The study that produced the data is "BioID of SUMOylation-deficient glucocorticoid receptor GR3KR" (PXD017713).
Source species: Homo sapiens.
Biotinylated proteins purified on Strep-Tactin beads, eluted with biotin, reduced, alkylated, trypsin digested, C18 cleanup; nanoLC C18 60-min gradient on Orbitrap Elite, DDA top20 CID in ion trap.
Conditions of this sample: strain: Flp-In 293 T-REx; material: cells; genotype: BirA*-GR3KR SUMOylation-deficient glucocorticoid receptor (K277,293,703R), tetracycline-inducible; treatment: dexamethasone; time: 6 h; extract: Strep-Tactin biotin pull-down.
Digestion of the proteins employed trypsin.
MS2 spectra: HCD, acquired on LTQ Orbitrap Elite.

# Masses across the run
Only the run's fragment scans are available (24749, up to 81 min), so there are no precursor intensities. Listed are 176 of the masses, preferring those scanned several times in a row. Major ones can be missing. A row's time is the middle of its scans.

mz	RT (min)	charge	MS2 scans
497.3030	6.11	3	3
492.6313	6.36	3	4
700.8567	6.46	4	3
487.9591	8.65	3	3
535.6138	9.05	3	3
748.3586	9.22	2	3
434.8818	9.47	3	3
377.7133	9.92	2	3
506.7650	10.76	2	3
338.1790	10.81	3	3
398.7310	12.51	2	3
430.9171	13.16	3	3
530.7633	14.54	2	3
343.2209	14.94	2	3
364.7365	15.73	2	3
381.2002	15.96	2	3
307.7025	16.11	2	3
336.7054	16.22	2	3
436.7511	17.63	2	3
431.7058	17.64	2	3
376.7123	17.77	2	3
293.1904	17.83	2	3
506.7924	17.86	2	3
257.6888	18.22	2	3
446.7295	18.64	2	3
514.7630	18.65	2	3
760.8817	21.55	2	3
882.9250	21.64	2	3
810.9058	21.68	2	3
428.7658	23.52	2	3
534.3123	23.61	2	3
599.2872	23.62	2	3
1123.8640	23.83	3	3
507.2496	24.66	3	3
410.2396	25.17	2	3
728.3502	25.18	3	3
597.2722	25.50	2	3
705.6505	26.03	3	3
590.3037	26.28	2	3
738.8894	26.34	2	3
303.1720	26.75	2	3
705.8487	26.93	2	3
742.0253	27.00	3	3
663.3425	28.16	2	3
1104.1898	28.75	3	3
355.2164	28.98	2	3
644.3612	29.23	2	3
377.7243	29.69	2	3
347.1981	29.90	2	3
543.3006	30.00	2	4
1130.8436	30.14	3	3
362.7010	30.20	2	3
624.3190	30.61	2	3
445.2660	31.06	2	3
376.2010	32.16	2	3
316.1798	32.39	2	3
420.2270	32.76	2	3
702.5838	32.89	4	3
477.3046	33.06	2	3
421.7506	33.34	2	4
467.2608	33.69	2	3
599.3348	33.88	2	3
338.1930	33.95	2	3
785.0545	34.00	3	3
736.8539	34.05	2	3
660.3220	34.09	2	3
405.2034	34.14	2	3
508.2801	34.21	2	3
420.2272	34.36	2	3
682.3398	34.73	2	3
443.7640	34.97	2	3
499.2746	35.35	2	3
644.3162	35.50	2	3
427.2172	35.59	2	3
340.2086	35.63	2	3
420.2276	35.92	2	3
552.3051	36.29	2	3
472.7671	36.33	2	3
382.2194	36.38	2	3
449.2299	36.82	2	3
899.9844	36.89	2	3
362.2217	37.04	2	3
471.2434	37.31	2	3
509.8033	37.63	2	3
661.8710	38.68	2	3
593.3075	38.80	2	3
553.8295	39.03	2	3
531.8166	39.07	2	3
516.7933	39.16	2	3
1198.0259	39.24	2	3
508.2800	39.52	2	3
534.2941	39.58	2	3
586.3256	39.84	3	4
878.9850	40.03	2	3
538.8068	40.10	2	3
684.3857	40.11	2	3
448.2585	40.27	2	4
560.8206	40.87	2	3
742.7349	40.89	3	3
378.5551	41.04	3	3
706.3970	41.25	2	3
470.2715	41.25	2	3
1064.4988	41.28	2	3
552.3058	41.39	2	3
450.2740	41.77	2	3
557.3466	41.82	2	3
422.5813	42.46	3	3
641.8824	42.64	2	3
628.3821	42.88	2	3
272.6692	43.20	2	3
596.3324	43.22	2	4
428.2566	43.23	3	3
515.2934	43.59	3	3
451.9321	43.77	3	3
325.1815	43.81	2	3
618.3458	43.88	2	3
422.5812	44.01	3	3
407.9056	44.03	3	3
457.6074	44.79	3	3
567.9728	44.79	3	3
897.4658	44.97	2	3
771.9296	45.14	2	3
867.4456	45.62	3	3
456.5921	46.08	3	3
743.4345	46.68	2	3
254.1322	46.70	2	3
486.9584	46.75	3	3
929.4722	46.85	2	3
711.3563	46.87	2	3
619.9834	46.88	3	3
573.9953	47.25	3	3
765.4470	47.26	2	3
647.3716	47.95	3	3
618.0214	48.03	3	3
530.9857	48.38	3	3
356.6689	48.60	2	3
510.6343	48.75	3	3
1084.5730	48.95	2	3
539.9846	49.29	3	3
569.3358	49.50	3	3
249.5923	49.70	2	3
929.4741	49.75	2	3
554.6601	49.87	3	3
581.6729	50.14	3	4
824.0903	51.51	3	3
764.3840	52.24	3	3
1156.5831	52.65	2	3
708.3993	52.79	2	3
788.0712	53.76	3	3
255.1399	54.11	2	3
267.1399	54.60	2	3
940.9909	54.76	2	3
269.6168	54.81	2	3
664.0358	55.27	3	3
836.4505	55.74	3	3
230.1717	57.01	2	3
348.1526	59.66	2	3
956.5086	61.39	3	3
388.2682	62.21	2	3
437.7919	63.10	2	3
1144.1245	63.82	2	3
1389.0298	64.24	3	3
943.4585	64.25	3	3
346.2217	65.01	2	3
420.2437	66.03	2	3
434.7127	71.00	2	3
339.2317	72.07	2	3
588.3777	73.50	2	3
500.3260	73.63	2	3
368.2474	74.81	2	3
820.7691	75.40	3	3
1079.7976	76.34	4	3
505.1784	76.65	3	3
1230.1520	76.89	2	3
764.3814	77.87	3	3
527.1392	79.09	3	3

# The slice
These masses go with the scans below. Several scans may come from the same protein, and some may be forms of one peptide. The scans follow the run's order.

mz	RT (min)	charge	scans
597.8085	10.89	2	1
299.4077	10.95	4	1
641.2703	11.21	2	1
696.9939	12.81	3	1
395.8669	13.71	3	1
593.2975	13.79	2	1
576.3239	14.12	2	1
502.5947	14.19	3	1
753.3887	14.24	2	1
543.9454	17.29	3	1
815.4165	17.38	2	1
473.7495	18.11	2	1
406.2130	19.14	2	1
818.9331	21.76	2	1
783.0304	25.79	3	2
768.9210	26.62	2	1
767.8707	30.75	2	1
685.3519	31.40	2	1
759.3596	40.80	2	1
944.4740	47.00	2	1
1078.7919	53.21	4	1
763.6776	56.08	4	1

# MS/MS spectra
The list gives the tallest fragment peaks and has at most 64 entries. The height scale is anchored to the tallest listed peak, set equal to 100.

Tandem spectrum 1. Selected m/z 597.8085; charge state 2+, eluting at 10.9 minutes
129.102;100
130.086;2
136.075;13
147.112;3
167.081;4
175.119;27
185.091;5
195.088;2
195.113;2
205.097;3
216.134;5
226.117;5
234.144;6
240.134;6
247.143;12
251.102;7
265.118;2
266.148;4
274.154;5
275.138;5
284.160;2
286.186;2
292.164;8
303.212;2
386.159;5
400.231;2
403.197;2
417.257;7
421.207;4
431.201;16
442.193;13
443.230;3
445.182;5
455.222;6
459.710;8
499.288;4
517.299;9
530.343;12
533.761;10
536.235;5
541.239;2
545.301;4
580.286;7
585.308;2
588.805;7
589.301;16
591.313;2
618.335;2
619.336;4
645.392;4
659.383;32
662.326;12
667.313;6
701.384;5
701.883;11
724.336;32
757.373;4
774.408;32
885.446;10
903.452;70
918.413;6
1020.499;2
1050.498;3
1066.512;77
Matched peaks: y1 +R at 175.12; y2 +K at 303.21; y3 +N at 417.26; y4 +I at 530.34; y5 +E at 659.38; y6 +D at 774.41; y7 +E at 903.45; y8 +Y at 1066.51; y8^2 at 533.76; b2 +KY at 292.16; b3 +E at 421.21; b4 +D at 536.24; b8 at 1020.50; y2-NH3 at 286.19; y3-NH3 at 400.23; y7-H2O at 885.45; b2-H2O at 274.15; b2-NH3 at 275.14; b3-H2O at 403.20; precursor-H2O^2 at 588.81; precursor-NH3^2 at 589.30; imm. Y at 136.08
Putative peptide: KYEDEINKR 0.99
From: Keratin, type II cytoskeletal 1 (KRT1, P04264) (or a close relative), a common contaminant
Likely co-fragmented peptide: DYGHGSYGGQR (2+, m/z 598.76): y5 at 580.29; y6 at 667.31; y7 at 724.34; y9 at 918.41

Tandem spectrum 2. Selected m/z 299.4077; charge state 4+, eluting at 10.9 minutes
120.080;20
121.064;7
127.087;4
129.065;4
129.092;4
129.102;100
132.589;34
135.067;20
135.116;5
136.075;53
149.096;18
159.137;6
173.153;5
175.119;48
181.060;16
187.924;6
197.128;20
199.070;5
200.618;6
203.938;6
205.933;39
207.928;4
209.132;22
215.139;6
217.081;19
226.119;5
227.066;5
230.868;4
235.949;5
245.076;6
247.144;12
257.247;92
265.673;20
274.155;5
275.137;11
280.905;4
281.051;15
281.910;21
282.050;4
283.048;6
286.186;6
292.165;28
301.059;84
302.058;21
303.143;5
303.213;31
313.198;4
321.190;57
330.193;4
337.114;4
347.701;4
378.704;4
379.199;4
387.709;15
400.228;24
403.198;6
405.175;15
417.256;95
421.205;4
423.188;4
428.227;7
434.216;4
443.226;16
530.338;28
Same neutral mass as scan 1, at another charge and at about the same time. Recurring here: scan 1's b2, b3, y1, y2, y3 and y4.
Matched peaks: y1 +R at 175.12; y2 +K at 303.21; y3 +N at 417.26; y3^2 at 209.13; y4 +I at 530.34; y4^2 at 265.67; y5^2 +E at 330.19; y6^2 +D at 387.71; b2 +KY at 292.17; b3 +E at 421.21; y2-NH3 at 286.19; y3-NH3 at 400.23; y3-NH3^2 at 200.62; y5-H2O^2 at 321.19; y6-H2O^2 at 378.70; y6-NH3^2 at 379.20; y7-H2O^2 at 443.23; b2-H2O at 274.16; b2-NH3 at 275.14; b3-H2O at 403.20; internal-ED-CO at 217.08; internal-ED-H2O at 227.07; internal-ED at 245.08; imm. Y at 136.08
Putative peptide: KYEDEINKR 0.99
From: Keratin, type II cytoskeletal 1 (KRT1, P04264) (or a close relative), a common contaminant

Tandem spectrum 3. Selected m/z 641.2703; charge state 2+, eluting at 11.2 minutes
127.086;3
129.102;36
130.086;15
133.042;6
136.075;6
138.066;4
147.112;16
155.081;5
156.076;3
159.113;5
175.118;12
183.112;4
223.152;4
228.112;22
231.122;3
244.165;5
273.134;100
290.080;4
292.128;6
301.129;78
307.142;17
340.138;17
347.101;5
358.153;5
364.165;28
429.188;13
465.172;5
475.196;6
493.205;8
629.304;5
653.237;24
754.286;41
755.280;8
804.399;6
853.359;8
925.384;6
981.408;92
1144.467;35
Matched peaks: y1 +K at 147.11; y2 +C[Carbamidomethyl] at 307.14; y3 +G at 364.17; y4 +E at 493.21; y5 +C[Carbamidomethyl] at 653.24; y6 +T at 754.29; y7 +V at 853.36; y9 +GA at 981.41; y10 +Y at 1144.47; b2 +HY at 301.13; b3 +G at 358.15; b4 +A at 429.19; b6 +VT at 629.30; y1-H2O at 129.10; y1-NH3 at 130.09; y4-H2O at 475.20; b3-H2O at 340.14; a2 at 273.13; internal-C[Carbamidomethyl]E at 290.08; internal-YGA at 292.13; internal-C[Carbamidomethyl]EG at 347.10; imm. C(cam) at 133.04; imm. Y at 136.08
Putative peptide: HYGAVTC[Carbamidomethyl]EGC[Carbamidomethyl]K 0.99
From: Nuclear receptor subfamily 2 group C member 1 (NR2C1, P13056)

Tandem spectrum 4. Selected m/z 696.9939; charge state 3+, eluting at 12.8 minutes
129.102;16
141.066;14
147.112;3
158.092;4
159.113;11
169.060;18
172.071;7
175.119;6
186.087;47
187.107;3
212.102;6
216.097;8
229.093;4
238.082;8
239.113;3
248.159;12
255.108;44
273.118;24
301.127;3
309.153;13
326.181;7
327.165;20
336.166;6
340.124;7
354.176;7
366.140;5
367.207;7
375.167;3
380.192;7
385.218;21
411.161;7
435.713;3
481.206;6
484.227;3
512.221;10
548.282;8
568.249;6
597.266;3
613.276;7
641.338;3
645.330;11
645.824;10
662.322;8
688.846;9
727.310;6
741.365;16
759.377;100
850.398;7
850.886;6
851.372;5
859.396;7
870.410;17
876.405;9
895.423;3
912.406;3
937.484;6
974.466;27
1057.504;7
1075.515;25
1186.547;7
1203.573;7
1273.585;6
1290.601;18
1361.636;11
Matched peaks: y1 +K at 147.11; y2 +T at 248.16; y3 +H at 385.22; y4 +Y at 548.28; y5 +N at 662.32; y6 +P at 759.38; y6^2 at 380.19; y8 +SQ at 974.47; y9 +T at 1075.52; y10 +Q at 1203.57; y11 +S at 1290.60; y12 +A at 1361.64; y16^2 at 859.40; b2 +AN at 186.09; b3 +S at 273.12; y1-H2O at 129.10; y3-H2O at 367.21; y6-H2O at 741.37; y7-NH3 at 870.41; y9-H2O at 1057.50; y10-NH3 at 1186.55; y11-NH3 at 1273.59; y16-H2O^2 at 850.40; y16-NH3^2 at 850.89; b2-NH3 at 169.06; b3-H2O at 255.11; b4-H2O at 354.18; b18-H2O^2 at 912.41; a2 at 158.09; internal-SV-CO at 159.11; internal-GN at 172.07; internal-SV at 187.11; internal-PN at 212.10; internal-SQ at 216.10; internal-GNG at 229.09; internal-HT at 239.11; internal-YH at 301.13; internal-PNY at 375.17; internal-PNYH at 512.22; internal-PNYHT at 613.28
Putative peptide: ANSVGNGQASQTSQPNYHTK 0.99
From: Probable JmjC domain-containing histone demethylation protein 2C (JMJD1C, Q15652)

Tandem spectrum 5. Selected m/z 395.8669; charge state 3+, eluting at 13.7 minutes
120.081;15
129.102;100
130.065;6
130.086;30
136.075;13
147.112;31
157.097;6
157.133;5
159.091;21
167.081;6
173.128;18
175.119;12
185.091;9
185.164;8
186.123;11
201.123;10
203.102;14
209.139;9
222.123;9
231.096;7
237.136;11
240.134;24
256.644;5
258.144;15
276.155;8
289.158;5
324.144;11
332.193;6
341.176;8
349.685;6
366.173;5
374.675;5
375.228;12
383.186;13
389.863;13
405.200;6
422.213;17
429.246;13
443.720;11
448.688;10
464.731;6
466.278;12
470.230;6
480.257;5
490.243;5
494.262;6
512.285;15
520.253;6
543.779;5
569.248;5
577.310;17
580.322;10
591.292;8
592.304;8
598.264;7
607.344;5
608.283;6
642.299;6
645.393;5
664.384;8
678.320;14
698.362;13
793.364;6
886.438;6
Matched peaks: y1 +K at 147.11; y2 +E at 276.16; y3 +V at 375.23; y4 +H at 512.29; y4^2 at 256.64; y5 +W at 698.36; y5^2 at 349.69; y7^2 +TE at 464.73; b2 +EK at 258.14; b8^2 at 520.25; y1-H2O at 129.10; y1-NH3 at 130.09; y6-H2O^2 at 405.20; b2-H2O at 240.13; b3-H2O at 341.18; b4-H2O at 470.23; b6-H2O at 793.36; precursor-H2O^3 at 389.86; imm. W at 159.09
Putative peptide: EKTEWHVEK 0.99
From: Probable JmjC domain-containing histone demethylation protein 2C (JMJD1C, Q15652)

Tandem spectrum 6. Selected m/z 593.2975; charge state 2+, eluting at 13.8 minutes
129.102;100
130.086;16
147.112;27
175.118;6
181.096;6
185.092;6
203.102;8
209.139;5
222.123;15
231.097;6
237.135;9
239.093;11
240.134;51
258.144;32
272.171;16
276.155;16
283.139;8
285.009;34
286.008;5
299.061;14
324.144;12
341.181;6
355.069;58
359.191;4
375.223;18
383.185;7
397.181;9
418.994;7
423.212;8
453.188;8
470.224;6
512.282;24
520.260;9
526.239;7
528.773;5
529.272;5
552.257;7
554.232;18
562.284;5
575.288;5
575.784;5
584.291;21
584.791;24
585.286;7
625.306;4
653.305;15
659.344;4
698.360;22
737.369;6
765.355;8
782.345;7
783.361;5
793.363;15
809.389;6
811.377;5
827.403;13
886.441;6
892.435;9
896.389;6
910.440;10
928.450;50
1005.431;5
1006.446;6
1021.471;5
The same neutral mass as scan 5, at another charge and at about the same time. Recurring here: that scan's b2, y1, y2, y3, y4 and y5.
Matched peaks: y1 +K at 147.11; y2 +E at 276.16; y3 +V at 375.22; y4 +H at 512.28; y5 +W at 698.36; y6 +E at 827.40; y7 +T at 928.45; y8^2 +K at 528.77; b2 +EK at 258.14; b3 +T at 359.19; b6 +EWH at 811.38; b7 +V at 910.44; y1-H2O at 129.10; y1-NH3 at 130.09; y6-H2O at 809.39; y8-NH3^2 at 520.26; b2-H2O at 240.13; b3-H2O at 341.18; b4-H2O at 470.22; b6-H2O at 793.36; b6-H2O^2 at 397.18; b7-H2O at 892.44; b8-H2O at 1021.47; precursor-H2O^2 at 584.29; internal-TE-CO at 203.10; internal-HV-CO at 209.14; internal-TE at 231.10; internal-HV at 237.14; internal-WH at 324.14; internal-WHV at 423.21; internal-EWH at 453.19; internal-EWHV at 552.26; internal-TEWH at 554.23; y8^2+i at 529.27; precursor-H2O^2+i at 584.79
Putative peptide: EKTEWHVEK 0.99
From: Probable JmjC domain-containing histone demethylation protein 2C (JMJD1C, Q15652)

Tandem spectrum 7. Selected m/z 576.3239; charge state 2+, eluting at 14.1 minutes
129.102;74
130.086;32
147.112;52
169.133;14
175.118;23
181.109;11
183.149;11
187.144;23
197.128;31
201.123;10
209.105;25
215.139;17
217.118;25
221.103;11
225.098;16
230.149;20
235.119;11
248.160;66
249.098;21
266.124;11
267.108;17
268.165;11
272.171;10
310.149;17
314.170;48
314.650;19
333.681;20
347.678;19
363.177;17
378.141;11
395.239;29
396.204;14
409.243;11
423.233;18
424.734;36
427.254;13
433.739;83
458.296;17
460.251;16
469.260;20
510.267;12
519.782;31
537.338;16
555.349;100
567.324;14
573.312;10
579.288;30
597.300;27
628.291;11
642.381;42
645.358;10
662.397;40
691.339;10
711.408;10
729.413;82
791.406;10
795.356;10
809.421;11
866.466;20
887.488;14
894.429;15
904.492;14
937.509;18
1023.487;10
Matched peaks: y1 +K at 147.11; y2 +T at 248.16; y4 +PL at 458.30; y5 +P at 555.35; y6 +S at 642.38; y7 +S at 729.41; y8 +H at 866.47; y8^2 at 433.74; y9 +A at 937.51; y9^2 at 469.26; y10^2 +T at 519.78; b2 +IT at 215.14; b4 +AH at 423.23; b5 +S at 510.27; b6 +S at 597.30; b7^2 +P at 347.68; b8 +P at 791.41; b8^2 at 396.20; b9 +L at 904.49; y1-H2O at 129.10; y1-NH3 at 130.09; y2-H2O at 230.15; y5-H2O at 537.34; y7-H2O at 711.41; y8-H2O^2 at 424.73; y9-H2O^2 at 460.25; b2-H2O at 197.13; b3-H2O at 268.17; b6-H2O at 579.29; a2 at 187.14; a4 at 395.24; precursor-H2O^2 at 567.32; internal-AH-CO at 181.11; internal-AH at 209.11; internal-HS at 225.10; internal-TAH at 310.15; internal-PPLT at 409.24
Putative peptide: ITAHSSPPLTK 0.99
From: Probable JmjC domain-containing histone demethylation protein 2C (JMJD1C, Q15652)

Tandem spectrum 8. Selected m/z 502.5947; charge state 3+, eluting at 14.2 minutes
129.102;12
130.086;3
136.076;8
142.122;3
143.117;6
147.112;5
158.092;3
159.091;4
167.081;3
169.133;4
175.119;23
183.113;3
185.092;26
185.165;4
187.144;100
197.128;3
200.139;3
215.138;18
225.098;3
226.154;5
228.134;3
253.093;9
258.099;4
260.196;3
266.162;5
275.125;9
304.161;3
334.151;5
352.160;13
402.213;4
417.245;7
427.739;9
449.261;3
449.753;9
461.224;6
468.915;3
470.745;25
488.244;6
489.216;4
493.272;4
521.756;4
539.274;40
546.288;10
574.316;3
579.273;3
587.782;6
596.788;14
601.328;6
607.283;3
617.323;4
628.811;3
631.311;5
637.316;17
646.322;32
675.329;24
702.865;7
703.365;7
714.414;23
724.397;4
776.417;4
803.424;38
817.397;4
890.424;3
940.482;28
Matched peaks: y1 +R at 175.12; y2 +E at 304.16; y3 +L at 417.25; y4 +E at 546.29; y5 +E at 675.33; y6 +K at 803.42; y6^2 at 402.21; y7 +H at 940.48; y7^2 at 470.75; y8^2 +H at 539.27; y9^2 +D at 596.79; y10^2 +V at 646.32; y11^2 +L at 702.87; y11^3 at 468.92; b2 +TL at 215.14; y1-NH3 at 158.09; y9-H2O^2 at 587.78; y10-H2O^2 at 637.32; b2-H2O at 197.13; a2 at 187.14; internal-DH-CO at 225.10; internal-DH at 253.09; internal-HK at 266.16; internal-HH at 275.13; internal-VDH at 352.16; internal-VDHH at 489.22; y11^2+i at 703.37
Putative peptide: TLVDHHKEELER 0.99
From: Probable JmjC domain-containing histone demethylation protein 2C (JMJD1C, Q15652)

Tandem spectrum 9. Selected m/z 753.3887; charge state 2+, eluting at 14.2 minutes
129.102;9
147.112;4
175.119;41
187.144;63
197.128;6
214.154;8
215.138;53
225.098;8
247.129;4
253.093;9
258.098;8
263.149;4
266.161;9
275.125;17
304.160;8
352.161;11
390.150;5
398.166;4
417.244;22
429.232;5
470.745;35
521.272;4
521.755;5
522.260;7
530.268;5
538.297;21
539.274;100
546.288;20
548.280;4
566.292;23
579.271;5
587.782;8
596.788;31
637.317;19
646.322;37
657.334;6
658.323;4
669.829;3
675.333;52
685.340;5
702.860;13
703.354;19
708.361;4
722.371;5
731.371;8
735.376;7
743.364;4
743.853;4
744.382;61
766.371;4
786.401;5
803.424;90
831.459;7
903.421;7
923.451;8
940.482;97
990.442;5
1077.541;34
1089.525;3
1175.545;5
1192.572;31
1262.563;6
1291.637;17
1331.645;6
The same neutral mass as scan 8, in a different charge state and at about the same time. Recurring here: scan 8's y5, y6, y7, y7^2, y8^2, y9^2, y10^2 and y11^2.
Matched peaks: y1 +R at 175.12; y2 +E at 304.16; y3 +L at 417.24; y4 +E at 546.29; y5 +E at 675.33; y6 +K at 803.42; y7 +H at 940.48; y7^2 at 470.75; y8 +H at 1077.54; y8^2 at 539.27; y9 +D at 1192.57; y9^2 at 596.79; y10 +V at 1291.64; y10^2 at 646.32; y11^2 +L at 702.86; b2 +TL at 215.14; b4 +VD at 429.23; b5 +H at 566.29; b6 +H at 703.35; b9 +KEE at 1089.53; b11 +LE at 1331.65; y6-NH3 at 786.40; y7-NH3 at 923.45; y8-H2O^2 at 530.27; y9-NH3 at 1175.55; y9-H2O^2 at 587.78; y10-H2O^2 at 637.32; b2-H2O at 197.13; b5-H2O at 548.28; b6-H2O at 685.34; a2 at 187.14; a5 at 538.30; precursor-H2O^2 at 744.38; internal-DH-CO at 225.10; internal-HH-CO at 247.13; internal-DH at 253.09; internal-HK at 266.16; internal-HH at 275.13; internal-VDH at 352.16; internal-DHH at 390.15
Putative peptide: TLVDHHKEELER 0.99
From: Probable JmjC domain-containing histone demethylation protein 2C (JMJD1C, Q15652)

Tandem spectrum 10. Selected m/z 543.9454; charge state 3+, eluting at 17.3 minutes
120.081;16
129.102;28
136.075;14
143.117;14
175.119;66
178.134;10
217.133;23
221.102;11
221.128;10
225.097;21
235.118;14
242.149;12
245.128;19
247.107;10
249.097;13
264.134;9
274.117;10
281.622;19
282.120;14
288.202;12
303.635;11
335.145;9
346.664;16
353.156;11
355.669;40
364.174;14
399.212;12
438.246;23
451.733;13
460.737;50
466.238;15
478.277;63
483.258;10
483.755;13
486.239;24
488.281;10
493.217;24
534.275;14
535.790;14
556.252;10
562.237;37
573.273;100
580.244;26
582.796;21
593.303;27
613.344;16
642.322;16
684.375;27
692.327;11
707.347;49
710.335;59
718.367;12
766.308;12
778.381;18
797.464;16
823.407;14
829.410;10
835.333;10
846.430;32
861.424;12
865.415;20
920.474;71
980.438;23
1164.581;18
Matched peaks: y1 +R at 175.12; y3 +SH at 399.21; y4 +S at 486.24; y5 +S at 573.27; y6 +H at 710.34; y6^2 at 355.67; y7 +L at 823.41; y8 +P at 920.47; y8^2 at 460.74; y9^2 +F at 534.28; y10 +P at 1164.58; y10^2 at 582.80; b4 at 466.24; y5-NH3 at 556.25; y6-H2O at 692.33; y6-H2O^2 at 346.66; y8-H2O^2 at 451.73; y11-H2O^2 at 642.32; a4 at 438.25; internal-PF-CO at 217.13; internal-HS at 225.10; internal-HP at 235.12; internal-PF at 245.13; internal-SQH-H2O at 335.15; internal-SQH at 353.16; imm. F at 120.08
Putative peptide: LSQHPFPLHSSSHR 0.99
From: Probable JmjC domain-containing histone demethylation protein 2C (JMJD1C, Q15652)

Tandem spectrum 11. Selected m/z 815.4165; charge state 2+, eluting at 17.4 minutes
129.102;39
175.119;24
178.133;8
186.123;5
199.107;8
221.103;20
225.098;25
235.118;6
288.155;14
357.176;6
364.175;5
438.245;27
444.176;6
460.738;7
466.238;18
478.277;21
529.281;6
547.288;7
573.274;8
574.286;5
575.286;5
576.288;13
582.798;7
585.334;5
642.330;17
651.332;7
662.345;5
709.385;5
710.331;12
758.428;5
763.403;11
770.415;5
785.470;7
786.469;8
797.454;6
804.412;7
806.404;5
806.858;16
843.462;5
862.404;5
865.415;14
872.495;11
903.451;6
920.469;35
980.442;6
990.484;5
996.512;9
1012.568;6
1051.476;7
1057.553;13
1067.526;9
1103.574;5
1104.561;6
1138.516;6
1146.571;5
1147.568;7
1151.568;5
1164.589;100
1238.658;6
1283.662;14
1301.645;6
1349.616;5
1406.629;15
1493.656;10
The same neutral mass as scan 10, in a different charge state and at about the same time. Recurring here: that scan's b4, y1, y5, y6, y8, y8^2, y10 and y10^2.
Matched peaks: y1 +R at 175.12; y5 at 573.27; y6 +H at 710.33; y8 +PL at 920.47; y8^2 at 460.74; y9 +F at 1067.53; y10 +P at 1164.59; y10^2 at 582.80; y11 +H at 1301.65; y11^2 at 651.33; b4 at 466.24; b9 at 1057.55; b9^2 at 529.28; y10-H2O at 1146.57; y10-NH3 at 1147.57; y10-NH3^2 at 574.29; a4 at 438.25; precursor-H2O^2 at 806.40; internal-HS at 225.10; internal-HP at 235.12
Putative peptide: LSQHPFPLHSSSHR 0.99
From: Probable JmjC domain-containing histone demethylation protein 2C (JMJD1C, Q15652)

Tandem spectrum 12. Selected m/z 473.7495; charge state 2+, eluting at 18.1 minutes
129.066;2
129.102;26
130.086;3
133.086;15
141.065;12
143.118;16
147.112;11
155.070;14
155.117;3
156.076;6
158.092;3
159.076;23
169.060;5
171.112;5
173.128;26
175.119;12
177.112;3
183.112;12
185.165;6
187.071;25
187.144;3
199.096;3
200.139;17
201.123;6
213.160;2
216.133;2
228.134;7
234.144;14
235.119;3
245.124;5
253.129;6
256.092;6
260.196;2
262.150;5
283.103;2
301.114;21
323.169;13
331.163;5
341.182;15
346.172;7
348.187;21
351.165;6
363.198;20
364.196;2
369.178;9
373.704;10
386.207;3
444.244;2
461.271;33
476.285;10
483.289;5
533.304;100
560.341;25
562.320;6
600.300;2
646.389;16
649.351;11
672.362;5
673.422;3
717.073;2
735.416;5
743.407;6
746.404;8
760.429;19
Matched peaks: y1 +R at 175.12; y2 +S at 262.15; y3 +T at 363.20; y4 +I at 476.29; y5 +G at 533.30; y6 +I at 646.39; y7 +N at 760.43; b2 +GE at 187.07; b3 +N at 301.11; y1-NH3 at 158.09; y2-NH3 at 245.12; y3-NH3 at 346.17; y7-NH3 at 743.41; b2-H2O at 169.06; b3-H2O at 283.10; a2 at 159.08
Putative peptide: GENIGITSR 0.99
From: Probable JmjC domain-containing histone demethylation protein 2C (JMJD1C, Q15652)
Likely co-fragmented peptide: EGSLVINSK (2+, m/z 473.76): y1 at 147.11; y2 at 234.14; y3 at 348.19; y4 at 461.27; y5 at 560.34; y6 at 673.42

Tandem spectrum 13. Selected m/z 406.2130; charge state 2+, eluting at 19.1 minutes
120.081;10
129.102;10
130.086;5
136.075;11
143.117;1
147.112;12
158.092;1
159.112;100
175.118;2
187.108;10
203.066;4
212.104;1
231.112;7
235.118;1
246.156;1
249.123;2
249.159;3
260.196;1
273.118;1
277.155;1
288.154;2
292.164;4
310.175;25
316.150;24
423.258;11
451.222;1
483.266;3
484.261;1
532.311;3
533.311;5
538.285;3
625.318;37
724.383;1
Matched peaks: y1 +K at 147.11; y2 +Y at 310.18; y3 +L at 423.26; y4 +D at 538.29; y5 +S at 625.32; y6 +V at 724.38; b2 +SV at 187.11; y1-H2O at 129.10; y1-NH3 at 130.09; y2-H2O at 292.16; a2 at 159.11; internal-SD at 203.07; internal-LY-CO at 249.16; internal-LY at 277.16; internal-SDL at 316.15; imm. Y at 136.08
Putative peptide: SVSDLYK 0.99
From: Probable JmjC domain-containing histone demethylation protein 2C (JMJD1C, Q15652) (or a close relative)

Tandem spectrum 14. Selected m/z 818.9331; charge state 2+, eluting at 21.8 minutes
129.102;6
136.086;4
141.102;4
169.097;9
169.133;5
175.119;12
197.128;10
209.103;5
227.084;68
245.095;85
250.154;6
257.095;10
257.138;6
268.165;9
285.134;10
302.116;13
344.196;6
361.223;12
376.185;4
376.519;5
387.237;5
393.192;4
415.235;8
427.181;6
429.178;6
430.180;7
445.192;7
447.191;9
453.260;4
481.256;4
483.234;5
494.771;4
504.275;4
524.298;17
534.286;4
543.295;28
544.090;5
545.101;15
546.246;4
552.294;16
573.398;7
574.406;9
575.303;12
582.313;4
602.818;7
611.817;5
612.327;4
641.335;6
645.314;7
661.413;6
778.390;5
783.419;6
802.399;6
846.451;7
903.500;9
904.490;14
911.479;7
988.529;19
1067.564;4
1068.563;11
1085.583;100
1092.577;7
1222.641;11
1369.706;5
Matched peaks: y1 +R at 175.12; y4 +SLE at 504.28; y5 +H at 641.34; y6 +H at 778.39; y8 +PI at 988.53; y8^2 at 494.77; y9 +P at 1085.58; y9^2 at 543.30; y10 +H at 1222.64; y11 +F at 1369.71; y13^2 +PV at 783.42; b2 +AP at 169.10; b3 +V at 268.17; b4 +F at 415.24; b5 +H at 552.29; y9-H2O at 1067.56; y9-NH3 at 1068.56; y10-H2O^2 at 602.82; b3-H2O at 250.15; b5-H2O at 534.29; a2 at 141.10; a4 at 387.24; a5 at 524.30; internal-PVF at 344.20; internal-PVFH at 481.26; internal-PPIHH at 582.31
Putative peptide: APVFHPPIHHSLER 0.90
From: Probable JmjC domain-containing histone demethylation protein 2C (JMJD1C, Q15652)

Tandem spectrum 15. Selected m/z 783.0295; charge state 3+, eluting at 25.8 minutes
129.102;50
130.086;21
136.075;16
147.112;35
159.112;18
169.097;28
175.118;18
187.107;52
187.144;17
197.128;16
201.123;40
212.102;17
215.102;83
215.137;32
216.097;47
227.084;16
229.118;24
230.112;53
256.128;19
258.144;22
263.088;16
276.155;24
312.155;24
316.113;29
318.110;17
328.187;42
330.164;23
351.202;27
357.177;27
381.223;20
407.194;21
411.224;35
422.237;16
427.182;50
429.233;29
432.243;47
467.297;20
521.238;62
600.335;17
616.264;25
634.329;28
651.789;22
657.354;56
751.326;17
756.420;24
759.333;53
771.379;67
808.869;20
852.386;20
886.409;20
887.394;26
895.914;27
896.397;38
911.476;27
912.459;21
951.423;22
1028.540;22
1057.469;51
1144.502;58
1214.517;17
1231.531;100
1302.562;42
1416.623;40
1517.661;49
Matched peaks: y1 +K at 147.11; y2 +E at 276.16; y3 +M at 407.19; y4 +N at 521.24; y6 +HL at 771.38; y7 +D at 886.41; y9 +GN at 1057.47; y10 +S at 1144.50; y11 +S at 1231.53; y12 +A at 1302.56; y12^2 at 651.79; y13 +N at 1416.62; y14 +T at 1517.66; y14^2 at 759.33; y15^2 +V at 808.87; y16^2 +S at 852.39; b2 +VD at 215.10; b3 +L at 328.19; b4 +T at 429.23; y1-H2O at 129.10; y1-NH3 at 130.09; y2-H2O at 258.14; y11-NH3 at 1214.52; y17-NH3^2 at 887.39; y18-NH3^2 at 951.42; b4-H2O at 411.22; a2 at 187.11; internal-LT-CO at 187.14; internal-LT-H2O at 197.13; internal-VT at 201.12; internal-TQ-H2O at 212.10; internal-LT at 215.14; internal-QS at 216.10; internal-DL at 229.12; internal-TQ at 230.11; internal-DLT-H2O at 312.16; internal-DLT at 330.16
Putative peptide: VDLTQSSVTNASSGNDHLNMEK 0.99
From: Probable JmjC domain-containing histone demethylation protein 2C (JMJD1C, Q15652)

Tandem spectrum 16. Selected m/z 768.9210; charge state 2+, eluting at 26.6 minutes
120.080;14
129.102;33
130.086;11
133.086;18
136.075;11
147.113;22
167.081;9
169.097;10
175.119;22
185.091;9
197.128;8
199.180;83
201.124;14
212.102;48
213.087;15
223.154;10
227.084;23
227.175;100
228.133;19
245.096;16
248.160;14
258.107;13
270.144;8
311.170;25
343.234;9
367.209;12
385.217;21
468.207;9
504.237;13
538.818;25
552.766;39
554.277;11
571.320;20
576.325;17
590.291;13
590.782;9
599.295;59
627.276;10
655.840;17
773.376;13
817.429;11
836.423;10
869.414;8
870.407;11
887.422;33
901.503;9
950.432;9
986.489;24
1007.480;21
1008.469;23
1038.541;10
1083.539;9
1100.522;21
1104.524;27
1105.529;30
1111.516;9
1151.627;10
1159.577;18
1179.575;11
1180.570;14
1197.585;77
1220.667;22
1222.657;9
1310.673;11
Matched peaks: y1 +K at 147.11; y2 +T at 248.16; y3 +H at 385.22; y5 +SV at 571.32; y7 +SD at 773.38; y8 +N at 887.42; y9 +V at 986.49; y10 +N at 1100.52; y11 +P at 1197.59; y11^2 at 599.30; y12 +L at 1310.67; y12^2 at 655.84; b2 +II at 227.18; y1-H2O at 129.10; y1-NH3 at 130.09; y3-H2O at 367.21; y8-H2O at 869.41; y11-H2O at 1179.58; y11-H2O^2 at 590.29; y11-NH3^2 at 590.78; a2 at 199.18; internal-PN at 212.10; internal-PNV at 311.17; internal-PNVNSD at 627.28; y11-H2O+i at 1180.57
Putative peptide: IILPNVNSDSVHTK 0.99
From: Probable JmjC domain-containing histone demethylation protein 2C (JMJD1C, Q15652)

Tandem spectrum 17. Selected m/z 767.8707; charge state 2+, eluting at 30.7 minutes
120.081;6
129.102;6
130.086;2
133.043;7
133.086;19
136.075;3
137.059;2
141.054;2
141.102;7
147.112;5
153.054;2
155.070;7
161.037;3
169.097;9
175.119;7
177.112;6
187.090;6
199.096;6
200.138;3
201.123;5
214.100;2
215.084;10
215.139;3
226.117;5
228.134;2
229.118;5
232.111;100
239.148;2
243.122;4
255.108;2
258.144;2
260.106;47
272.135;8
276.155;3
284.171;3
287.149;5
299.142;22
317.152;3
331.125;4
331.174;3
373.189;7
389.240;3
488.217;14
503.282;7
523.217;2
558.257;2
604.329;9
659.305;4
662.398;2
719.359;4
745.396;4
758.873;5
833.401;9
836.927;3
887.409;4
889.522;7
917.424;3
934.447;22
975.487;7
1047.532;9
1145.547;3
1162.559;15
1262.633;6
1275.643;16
Matched peaks: y1 +K at 147.11; y2 +E at 276.16; y3 +L at 389.24; y4 +N at 503.28; y5 +T at 604.33; y6 +D at 719.36; y7 +N at 833.40; y8 +T at 934.45; y9 +I at 1047.53; y10 +D at 1162.56; y11 +I at 1275.64; b2 +C[Carbamidomethyl]V at 260.11; b3 +I at 373.19; b4 +D at 488.22; y1-H2O at 129.10; y1-NH3 at 130.09; y2-H2O at 258.14; y8-NH3 at 917.42; a1 at 133.04; a2 at 232.11; precursor-H2O^2 at 758.87; internal-NL-CO at 200.14; internal-ID-CO at 201.12; internal-IT at 215.14; internal-NL at 228.13; internal-ID at 229.12; internal-TND at 331.13
Putative peptide: C[Carbamidomethyl]VIDITNDTNLEK 0.99
From: Probable JmjC domain-containing histone demethylation protein 2C (JMJD1C, Q15652)

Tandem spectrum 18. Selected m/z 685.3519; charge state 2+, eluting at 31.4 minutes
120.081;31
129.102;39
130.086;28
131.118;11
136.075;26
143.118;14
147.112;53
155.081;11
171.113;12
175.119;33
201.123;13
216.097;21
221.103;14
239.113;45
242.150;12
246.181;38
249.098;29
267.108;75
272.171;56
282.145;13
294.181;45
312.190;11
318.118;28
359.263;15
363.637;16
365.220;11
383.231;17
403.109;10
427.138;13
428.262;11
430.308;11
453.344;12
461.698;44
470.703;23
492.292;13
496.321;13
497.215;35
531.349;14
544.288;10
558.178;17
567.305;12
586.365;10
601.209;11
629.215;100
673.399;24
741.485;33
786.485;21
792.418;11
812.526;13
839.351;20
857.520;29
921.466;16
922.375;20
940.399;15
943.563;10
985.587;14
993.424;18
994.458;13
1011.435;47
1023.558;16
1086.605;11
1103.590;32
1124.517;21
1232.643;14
Matched peaks: y1 +K at 147.11; y2 +V at 246.18; y3 +L at 359.26; y5 +TA at 531.35; y7 +PL at 741.49; y8 +A at 812.53; y9 +M at 943.56; y10 +C[Carbamidomethyl] at 1103.59; y11 +E at 1232.64; b2 +HE at 267.11; b3 +C[Carbamidomethyl] at 427.14; b4 +M at 558.18; b5 +A at 629.22; b6^2 +P at 363.64; b7 +L at 839.35; b8 +T at 940.40; b8^2 at 470.70; b9 +A at 1011.44; b10 +L at 1124.52; y1-H2O at 129.10; y1-NH3 at 130.09; b2-H2O at 249.10; b8-H2O^2 at 461.70; b9-H2O at 993.42; b9-H2O^2 at 497.22; a2 at 239.11; internal-PLT-H2O at 294.18; internal-PLT at 312.19; internal-APLT at 383.23
Putative peptide: HEC[Carbamidomethyl]MAPLTALVK 0.99
From: DNA-dependent protein kinase catalytic subunit (PRKDC, P78527)

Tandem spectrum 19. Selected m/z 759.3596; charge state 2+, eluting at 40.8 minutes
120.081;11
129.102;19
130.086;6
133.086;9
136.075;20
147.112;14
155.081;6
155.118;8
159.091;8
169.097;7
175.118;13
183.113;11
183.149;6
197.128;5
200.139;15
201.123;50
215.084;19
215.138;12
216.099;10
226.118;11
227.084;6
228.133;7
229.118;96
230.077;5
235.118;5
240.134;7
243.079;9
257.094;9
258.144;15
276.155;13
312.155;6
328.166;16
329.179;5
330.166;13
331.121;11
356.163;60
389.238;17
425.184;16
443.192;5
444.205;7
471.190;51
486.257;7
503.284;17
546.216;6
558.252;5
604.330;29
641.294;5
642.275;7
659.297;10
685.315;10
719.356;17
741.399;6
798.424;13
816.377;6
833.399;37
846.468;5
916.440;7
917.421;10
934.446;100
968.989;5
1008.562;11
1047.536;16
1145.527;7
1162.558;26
Relative to scan 17, this peptide measures about 17.02 Da lighter. Shared peaks include that scan's y3, y4, y5, y6, y7, y8, y9 and y10. Shifted by that mass: that scan's b2 to 243.08, b3 to 356.16, b4 to 471.19.
Matched peaks: y1 +K at 147.11; y2 +E at 276.16; y3 +L at 389.24; y4 +N at 503.28; y5 +T at 604.33; y6 +D at 719.36; y7 +N at 833.40; y8 +T at 934.45; y9 +I at 1047.54; y10 +D at 1162.56; b2 +C[Pyro-carbamidomethyl]V at 243.08; b3 +I at 356.16; b4 +D at 471.19; b6 +IT at 685.32; y1-H2O at 129.10; y1-NH3 at 130.09; y2-H2O at 258.14; y4-NH3 at 486.26; y7-NH3 at 816.38; y8-H2O at 916.44; y8-NH3 at 917.42; y10-NH3 at 1145.53; a2 at 215.08; a3 at 328.17; a4 at 443.19; internal-IT-H2O at 197.13; internal-NL-CO at 200.14; internal-ID-CO at 201.12; internal-IT at 215.14; internal-TN at 216.10; internal-NL at 228.13; internal-ID at 229.12; internal-ND at 230.08; internal-DIT-H2O at 312.16; internal-ITN at 329.18; internal-DIT at 330.17; internal-TND at 331.12; internal-DITN at 444.21
Putative peptide: C[Pyro-carbamidomethyl]VIDITNDTNLEK 0.75 or anything else 0.25
From: Probable JmjC domain-containing histone demethylation protein 2C (JMJD1C, Q15652), if the peptide is right

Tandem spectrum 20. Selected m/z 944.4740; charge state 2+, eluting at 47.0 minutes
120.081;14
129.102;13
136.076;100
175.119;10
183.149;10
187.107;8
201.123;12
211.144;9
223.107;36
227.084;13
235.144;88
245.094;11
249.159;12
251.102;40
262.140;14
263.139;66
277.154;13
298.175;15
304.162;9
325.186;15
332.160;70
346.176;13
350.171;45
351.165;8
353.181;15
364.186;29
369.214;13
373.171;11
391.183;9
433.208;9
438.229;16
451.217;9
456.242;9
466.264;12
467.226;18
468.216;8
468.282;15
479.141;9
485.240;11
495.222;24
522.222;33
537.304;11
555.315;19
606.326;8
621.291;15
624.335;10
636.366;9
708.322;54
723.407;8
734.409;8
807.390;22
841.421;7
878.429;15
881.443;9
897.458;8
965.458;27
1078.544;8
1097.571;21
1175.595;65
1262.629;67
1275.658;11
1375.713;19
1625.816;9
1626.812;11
Matched peaks: y2 +DK at 262.14; y3 +E at 391.18; y4 +M at 522.22; y5 +V at 621.29; y6 +S at 708.32; y7 +V at 807.39; y8 +A at 878.43; y9 +S at 965.46; y10 +L at 1078.54; y11 +P at 1175.60; y12 +S at 1262.63; y13 +I at 1375.71; y15 +SY at 1625.82; b2 +YV at 263.14; b3 +S at 350.17; b15 at 1626.81; y1-H2O at 129.10; y3-H2O at 373.17; b3-H2O at 332.16; b4-H2O at 495.22; a2 at 235.14; internal-PL-CO at 183.15; internal-VS at 187.11; internal-IS at 201.12; internal-PL at 211.14; internal-SY-CO at 223.11; internal-YI-CO at 249.16; internal-SY at 251.10; internal-YI at 277.15; internal-ISP at 298.18; internal-SYI-H2O at 346.18; internal-SYI at 364.19; internal-PLSA at 369.21; internal-SYIS at 451.22; internal-PLSAV at 468.28; internal-PLSAVS at 555.32; imm. Y at 136.08
Putative peptide: YVSYISPLSAVSVMEDK 0.99
From: Probable JmjC domain-containing histone demethylation protein 2C (JMJD1C, Q15652)

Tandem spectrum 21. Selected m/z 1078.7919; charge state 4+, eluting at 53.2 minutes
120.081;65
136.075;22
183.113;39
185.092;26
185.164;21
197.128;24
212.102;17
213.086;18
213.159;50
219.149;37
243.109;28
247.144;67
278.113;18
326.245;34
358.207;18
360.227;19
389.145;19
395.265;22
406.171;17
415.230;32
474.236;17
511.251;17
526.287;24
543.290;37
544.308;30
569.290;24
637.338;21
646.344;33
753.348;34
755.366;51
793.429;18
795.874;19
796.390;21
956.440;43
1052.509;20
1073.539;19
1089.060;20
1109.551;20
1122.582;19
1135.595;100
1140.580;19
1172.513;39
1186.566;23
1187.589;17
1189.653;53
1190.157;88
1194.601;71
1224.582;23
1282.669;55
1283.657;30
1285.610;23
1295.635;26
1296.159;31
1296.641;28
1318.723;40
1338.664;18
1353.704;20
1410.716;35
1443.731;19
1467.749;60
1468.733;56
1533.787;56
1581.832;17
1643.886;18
Matched peaks: y3 +PNK at 358.21; y4 +G at 415.23; y5 +Q at 543.29; y7 +PD at 755.37; y9 +NS at 956.44; y11 +TD at 1172.51; y12 +L at 1285.61; y22^2 at 1194.60; y24^2 +TT at 1295.64; b2 +VF at 247.14; b3 +L at 360.23; b12 at 1187.59; b5-H2O at 544.31; b14-H2O at 1410.72; a2 at 219.15; internal-PDAAGV at 511.25; imm. F at 120.08
Putative peptide: VFLTTPDAAGVN[Deamidated]QLFFTTPDLSAQHLQLLTDNSPDQGPNK 0.60 or VFLTTPDAAGVNQLFFTTPDLSAQHLQLLTDNSPDQGPNK with an M+1 precursor 0.25 or anything else 0.15
A deamidated peptide is hard to tell from a heavier isotope of the unmodified one.
From: Nuclear receptor subfamily 2 group C member 1 (NR2C1, P13056)

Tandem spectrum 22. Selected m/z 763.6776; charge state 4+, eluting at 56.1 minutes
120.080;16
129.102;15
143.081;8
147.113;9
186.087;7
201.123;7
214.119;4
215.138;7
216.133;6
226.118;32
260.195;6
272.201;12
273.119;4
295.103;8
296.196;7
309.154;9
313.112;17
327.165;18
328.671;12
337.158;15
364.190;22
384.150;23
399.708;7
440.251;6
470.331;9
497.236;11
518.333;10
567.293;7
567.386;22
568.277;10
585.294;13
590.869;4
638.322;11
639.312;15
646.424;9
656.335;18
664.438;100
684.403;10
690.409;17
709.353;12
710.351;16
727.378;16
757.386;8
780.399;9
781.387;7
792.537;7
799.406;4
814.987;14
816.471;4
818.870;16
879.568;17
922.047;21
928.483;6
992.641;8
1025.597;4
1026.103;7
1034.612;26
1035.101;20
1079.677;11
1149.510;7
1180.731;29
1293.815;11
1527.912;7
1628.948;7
Matched peaks: y1 +K at 147.11; y2 +I at 260.20; y4 +PL at 470.33; y5 +P at 567.39; y6 +P at 664.44; y7 +K at 792.54; y8 +S at 879.57; y9 +L at 992.64; y10 +S at 1079.68; y11 +T at 1180.73; y11^2 at 590.87; y12 +I at 1293.82; y14 +SF at 1527.91; y15 +T at 1628.95; y15^2 at 814.99; y17^2 +TL at 922.05; y19^2 +PQ at 1034.61; b6 at 585.29; b7 +A at 656.34; b8 +A at 727.38; y1-H2O at 129.10; y19-H2O^2 at 1025.60; y19-NH3^2 at 1026.10; b3-NH3 at 313.11; b4-NH3 at 384.15; b5-NH3 at 497.24; b6-H2O at 567.29; b6-NH3 at 568.28; b7-H2O at 638.32; b7-NH3 at 639.31; b8-H2O at 709.35; b8-NH3 at 710.35; b9-H2O at 780.40; b9-NH3 at 781.39; internal-AA at 143.08; internal-NA at 186.09; internal-SL at 201.12; internal-AAA at 214.12; internal-TL at 215.14; internal-SK at 216.13; internal-PQ at 226.12; internal-SNA at 273.12; internal-PQT-H2O at 309.15; internal-PQT at 327.17; internal-PQTL at 440.25; internal-PPPLI at 518.33; imm. F at 120.08
Putative peptide: QSNALAAAAANPQTLTSFITSLSKPPPLIK with an M+1 precursor 0.95
From: Probable JmjC domain-containing histone demethylation protein 2C (JMJD1C, Q15652)

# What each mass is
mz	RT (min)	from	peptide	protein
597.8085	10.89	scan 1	KYEDEINKR	KRT1 (or a close relative), a contaminant
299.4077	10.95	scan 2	KYEDEINKR	KRT1 (or a close relative), a contaminant
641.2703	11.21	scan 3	HYGAVTC[Carbamidomethyl]EGC[Carbamidomethyl]K	NR2C1
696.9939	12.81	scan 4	ANSVGNGQASQTSQPNYHTK	JMJD1C
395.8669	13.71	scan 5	EKTEWHVEK	JMJD1C
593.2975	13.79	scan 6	EKTEWHVEK	JMJD1C
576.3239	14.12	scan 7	ITAHSSPPLTK	JMJD1C
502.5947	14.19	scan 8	TLVDHHKEELER	JMJD1C
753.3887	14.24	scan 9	TLVDHHKEELER	JMJD1C
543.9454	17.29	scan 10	LSQHPFPLHSSSHR	JMJD1C
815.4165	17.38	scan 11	LSQHPFPLHSSSHR	JMJD1C
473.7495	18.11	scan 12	GENIGITSR	JMJD1C
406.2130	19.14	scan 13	SVSDLYK	JMJD1C (or a close relative)
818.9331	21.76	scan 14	APVFHPPIHHSLER	JMJD1C
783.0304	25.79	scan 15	VDLTQSSVTNASSGNDHLNMEK	JMJD1C
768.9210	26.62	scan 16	IILPNVNSDSVHTK	JMJD1C
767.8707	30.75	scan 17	C[Carbamidomethyl]VIDITNDTNLEK	JMJD1C
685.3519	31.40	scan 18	HEC[Carbamidomethyl]MAPLTALVK	PRKDC
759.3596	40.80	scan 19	C[Pyro-carbamidomethyl]VIDITNDTNLEK (uncertain)	JMJD1C, if the peptide is right
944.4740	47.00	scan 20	YVSYISPLSAVSVMEDK	JMJD1C
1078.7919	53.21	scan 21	VFLTTPDAAGVN[Deamidated]QLFFTTPDLSAQHLQLLTDNSPDQGPNK (uncertain)	NR2C1
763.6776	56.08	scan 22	QSNALAAAAANPQTLTSFITSLSKPPPLIK with an M+1 precursor	JMJD1C

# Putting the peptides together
- Scans 3 and 21: 2 peptides of Nuclear receptor subfamily 2 group C member 1 (NR2C1, P13056). These scans cover residues 69-108 and 124-134 of its 603 residues.
- Scans 4, 5, 6, 7, 8, 9, 10, 11, 12, 13, 14, 15, 16, 17, 20 and 22: 13 peptides of Probable JmjC domain-containing histone demethylation protein 2C (JMJD1C, Q15652). These scans cover residues 253-261, 508-520, 572-593, 596-612, 733-746, 938-960, 1073-1079, 1122-1151, 1206-1219, 1285-1293, 1354-1367 and 1530-1549 of its 2540 residues. 1 of the peptides could also come from a close relative. Scan 19 may belong here too.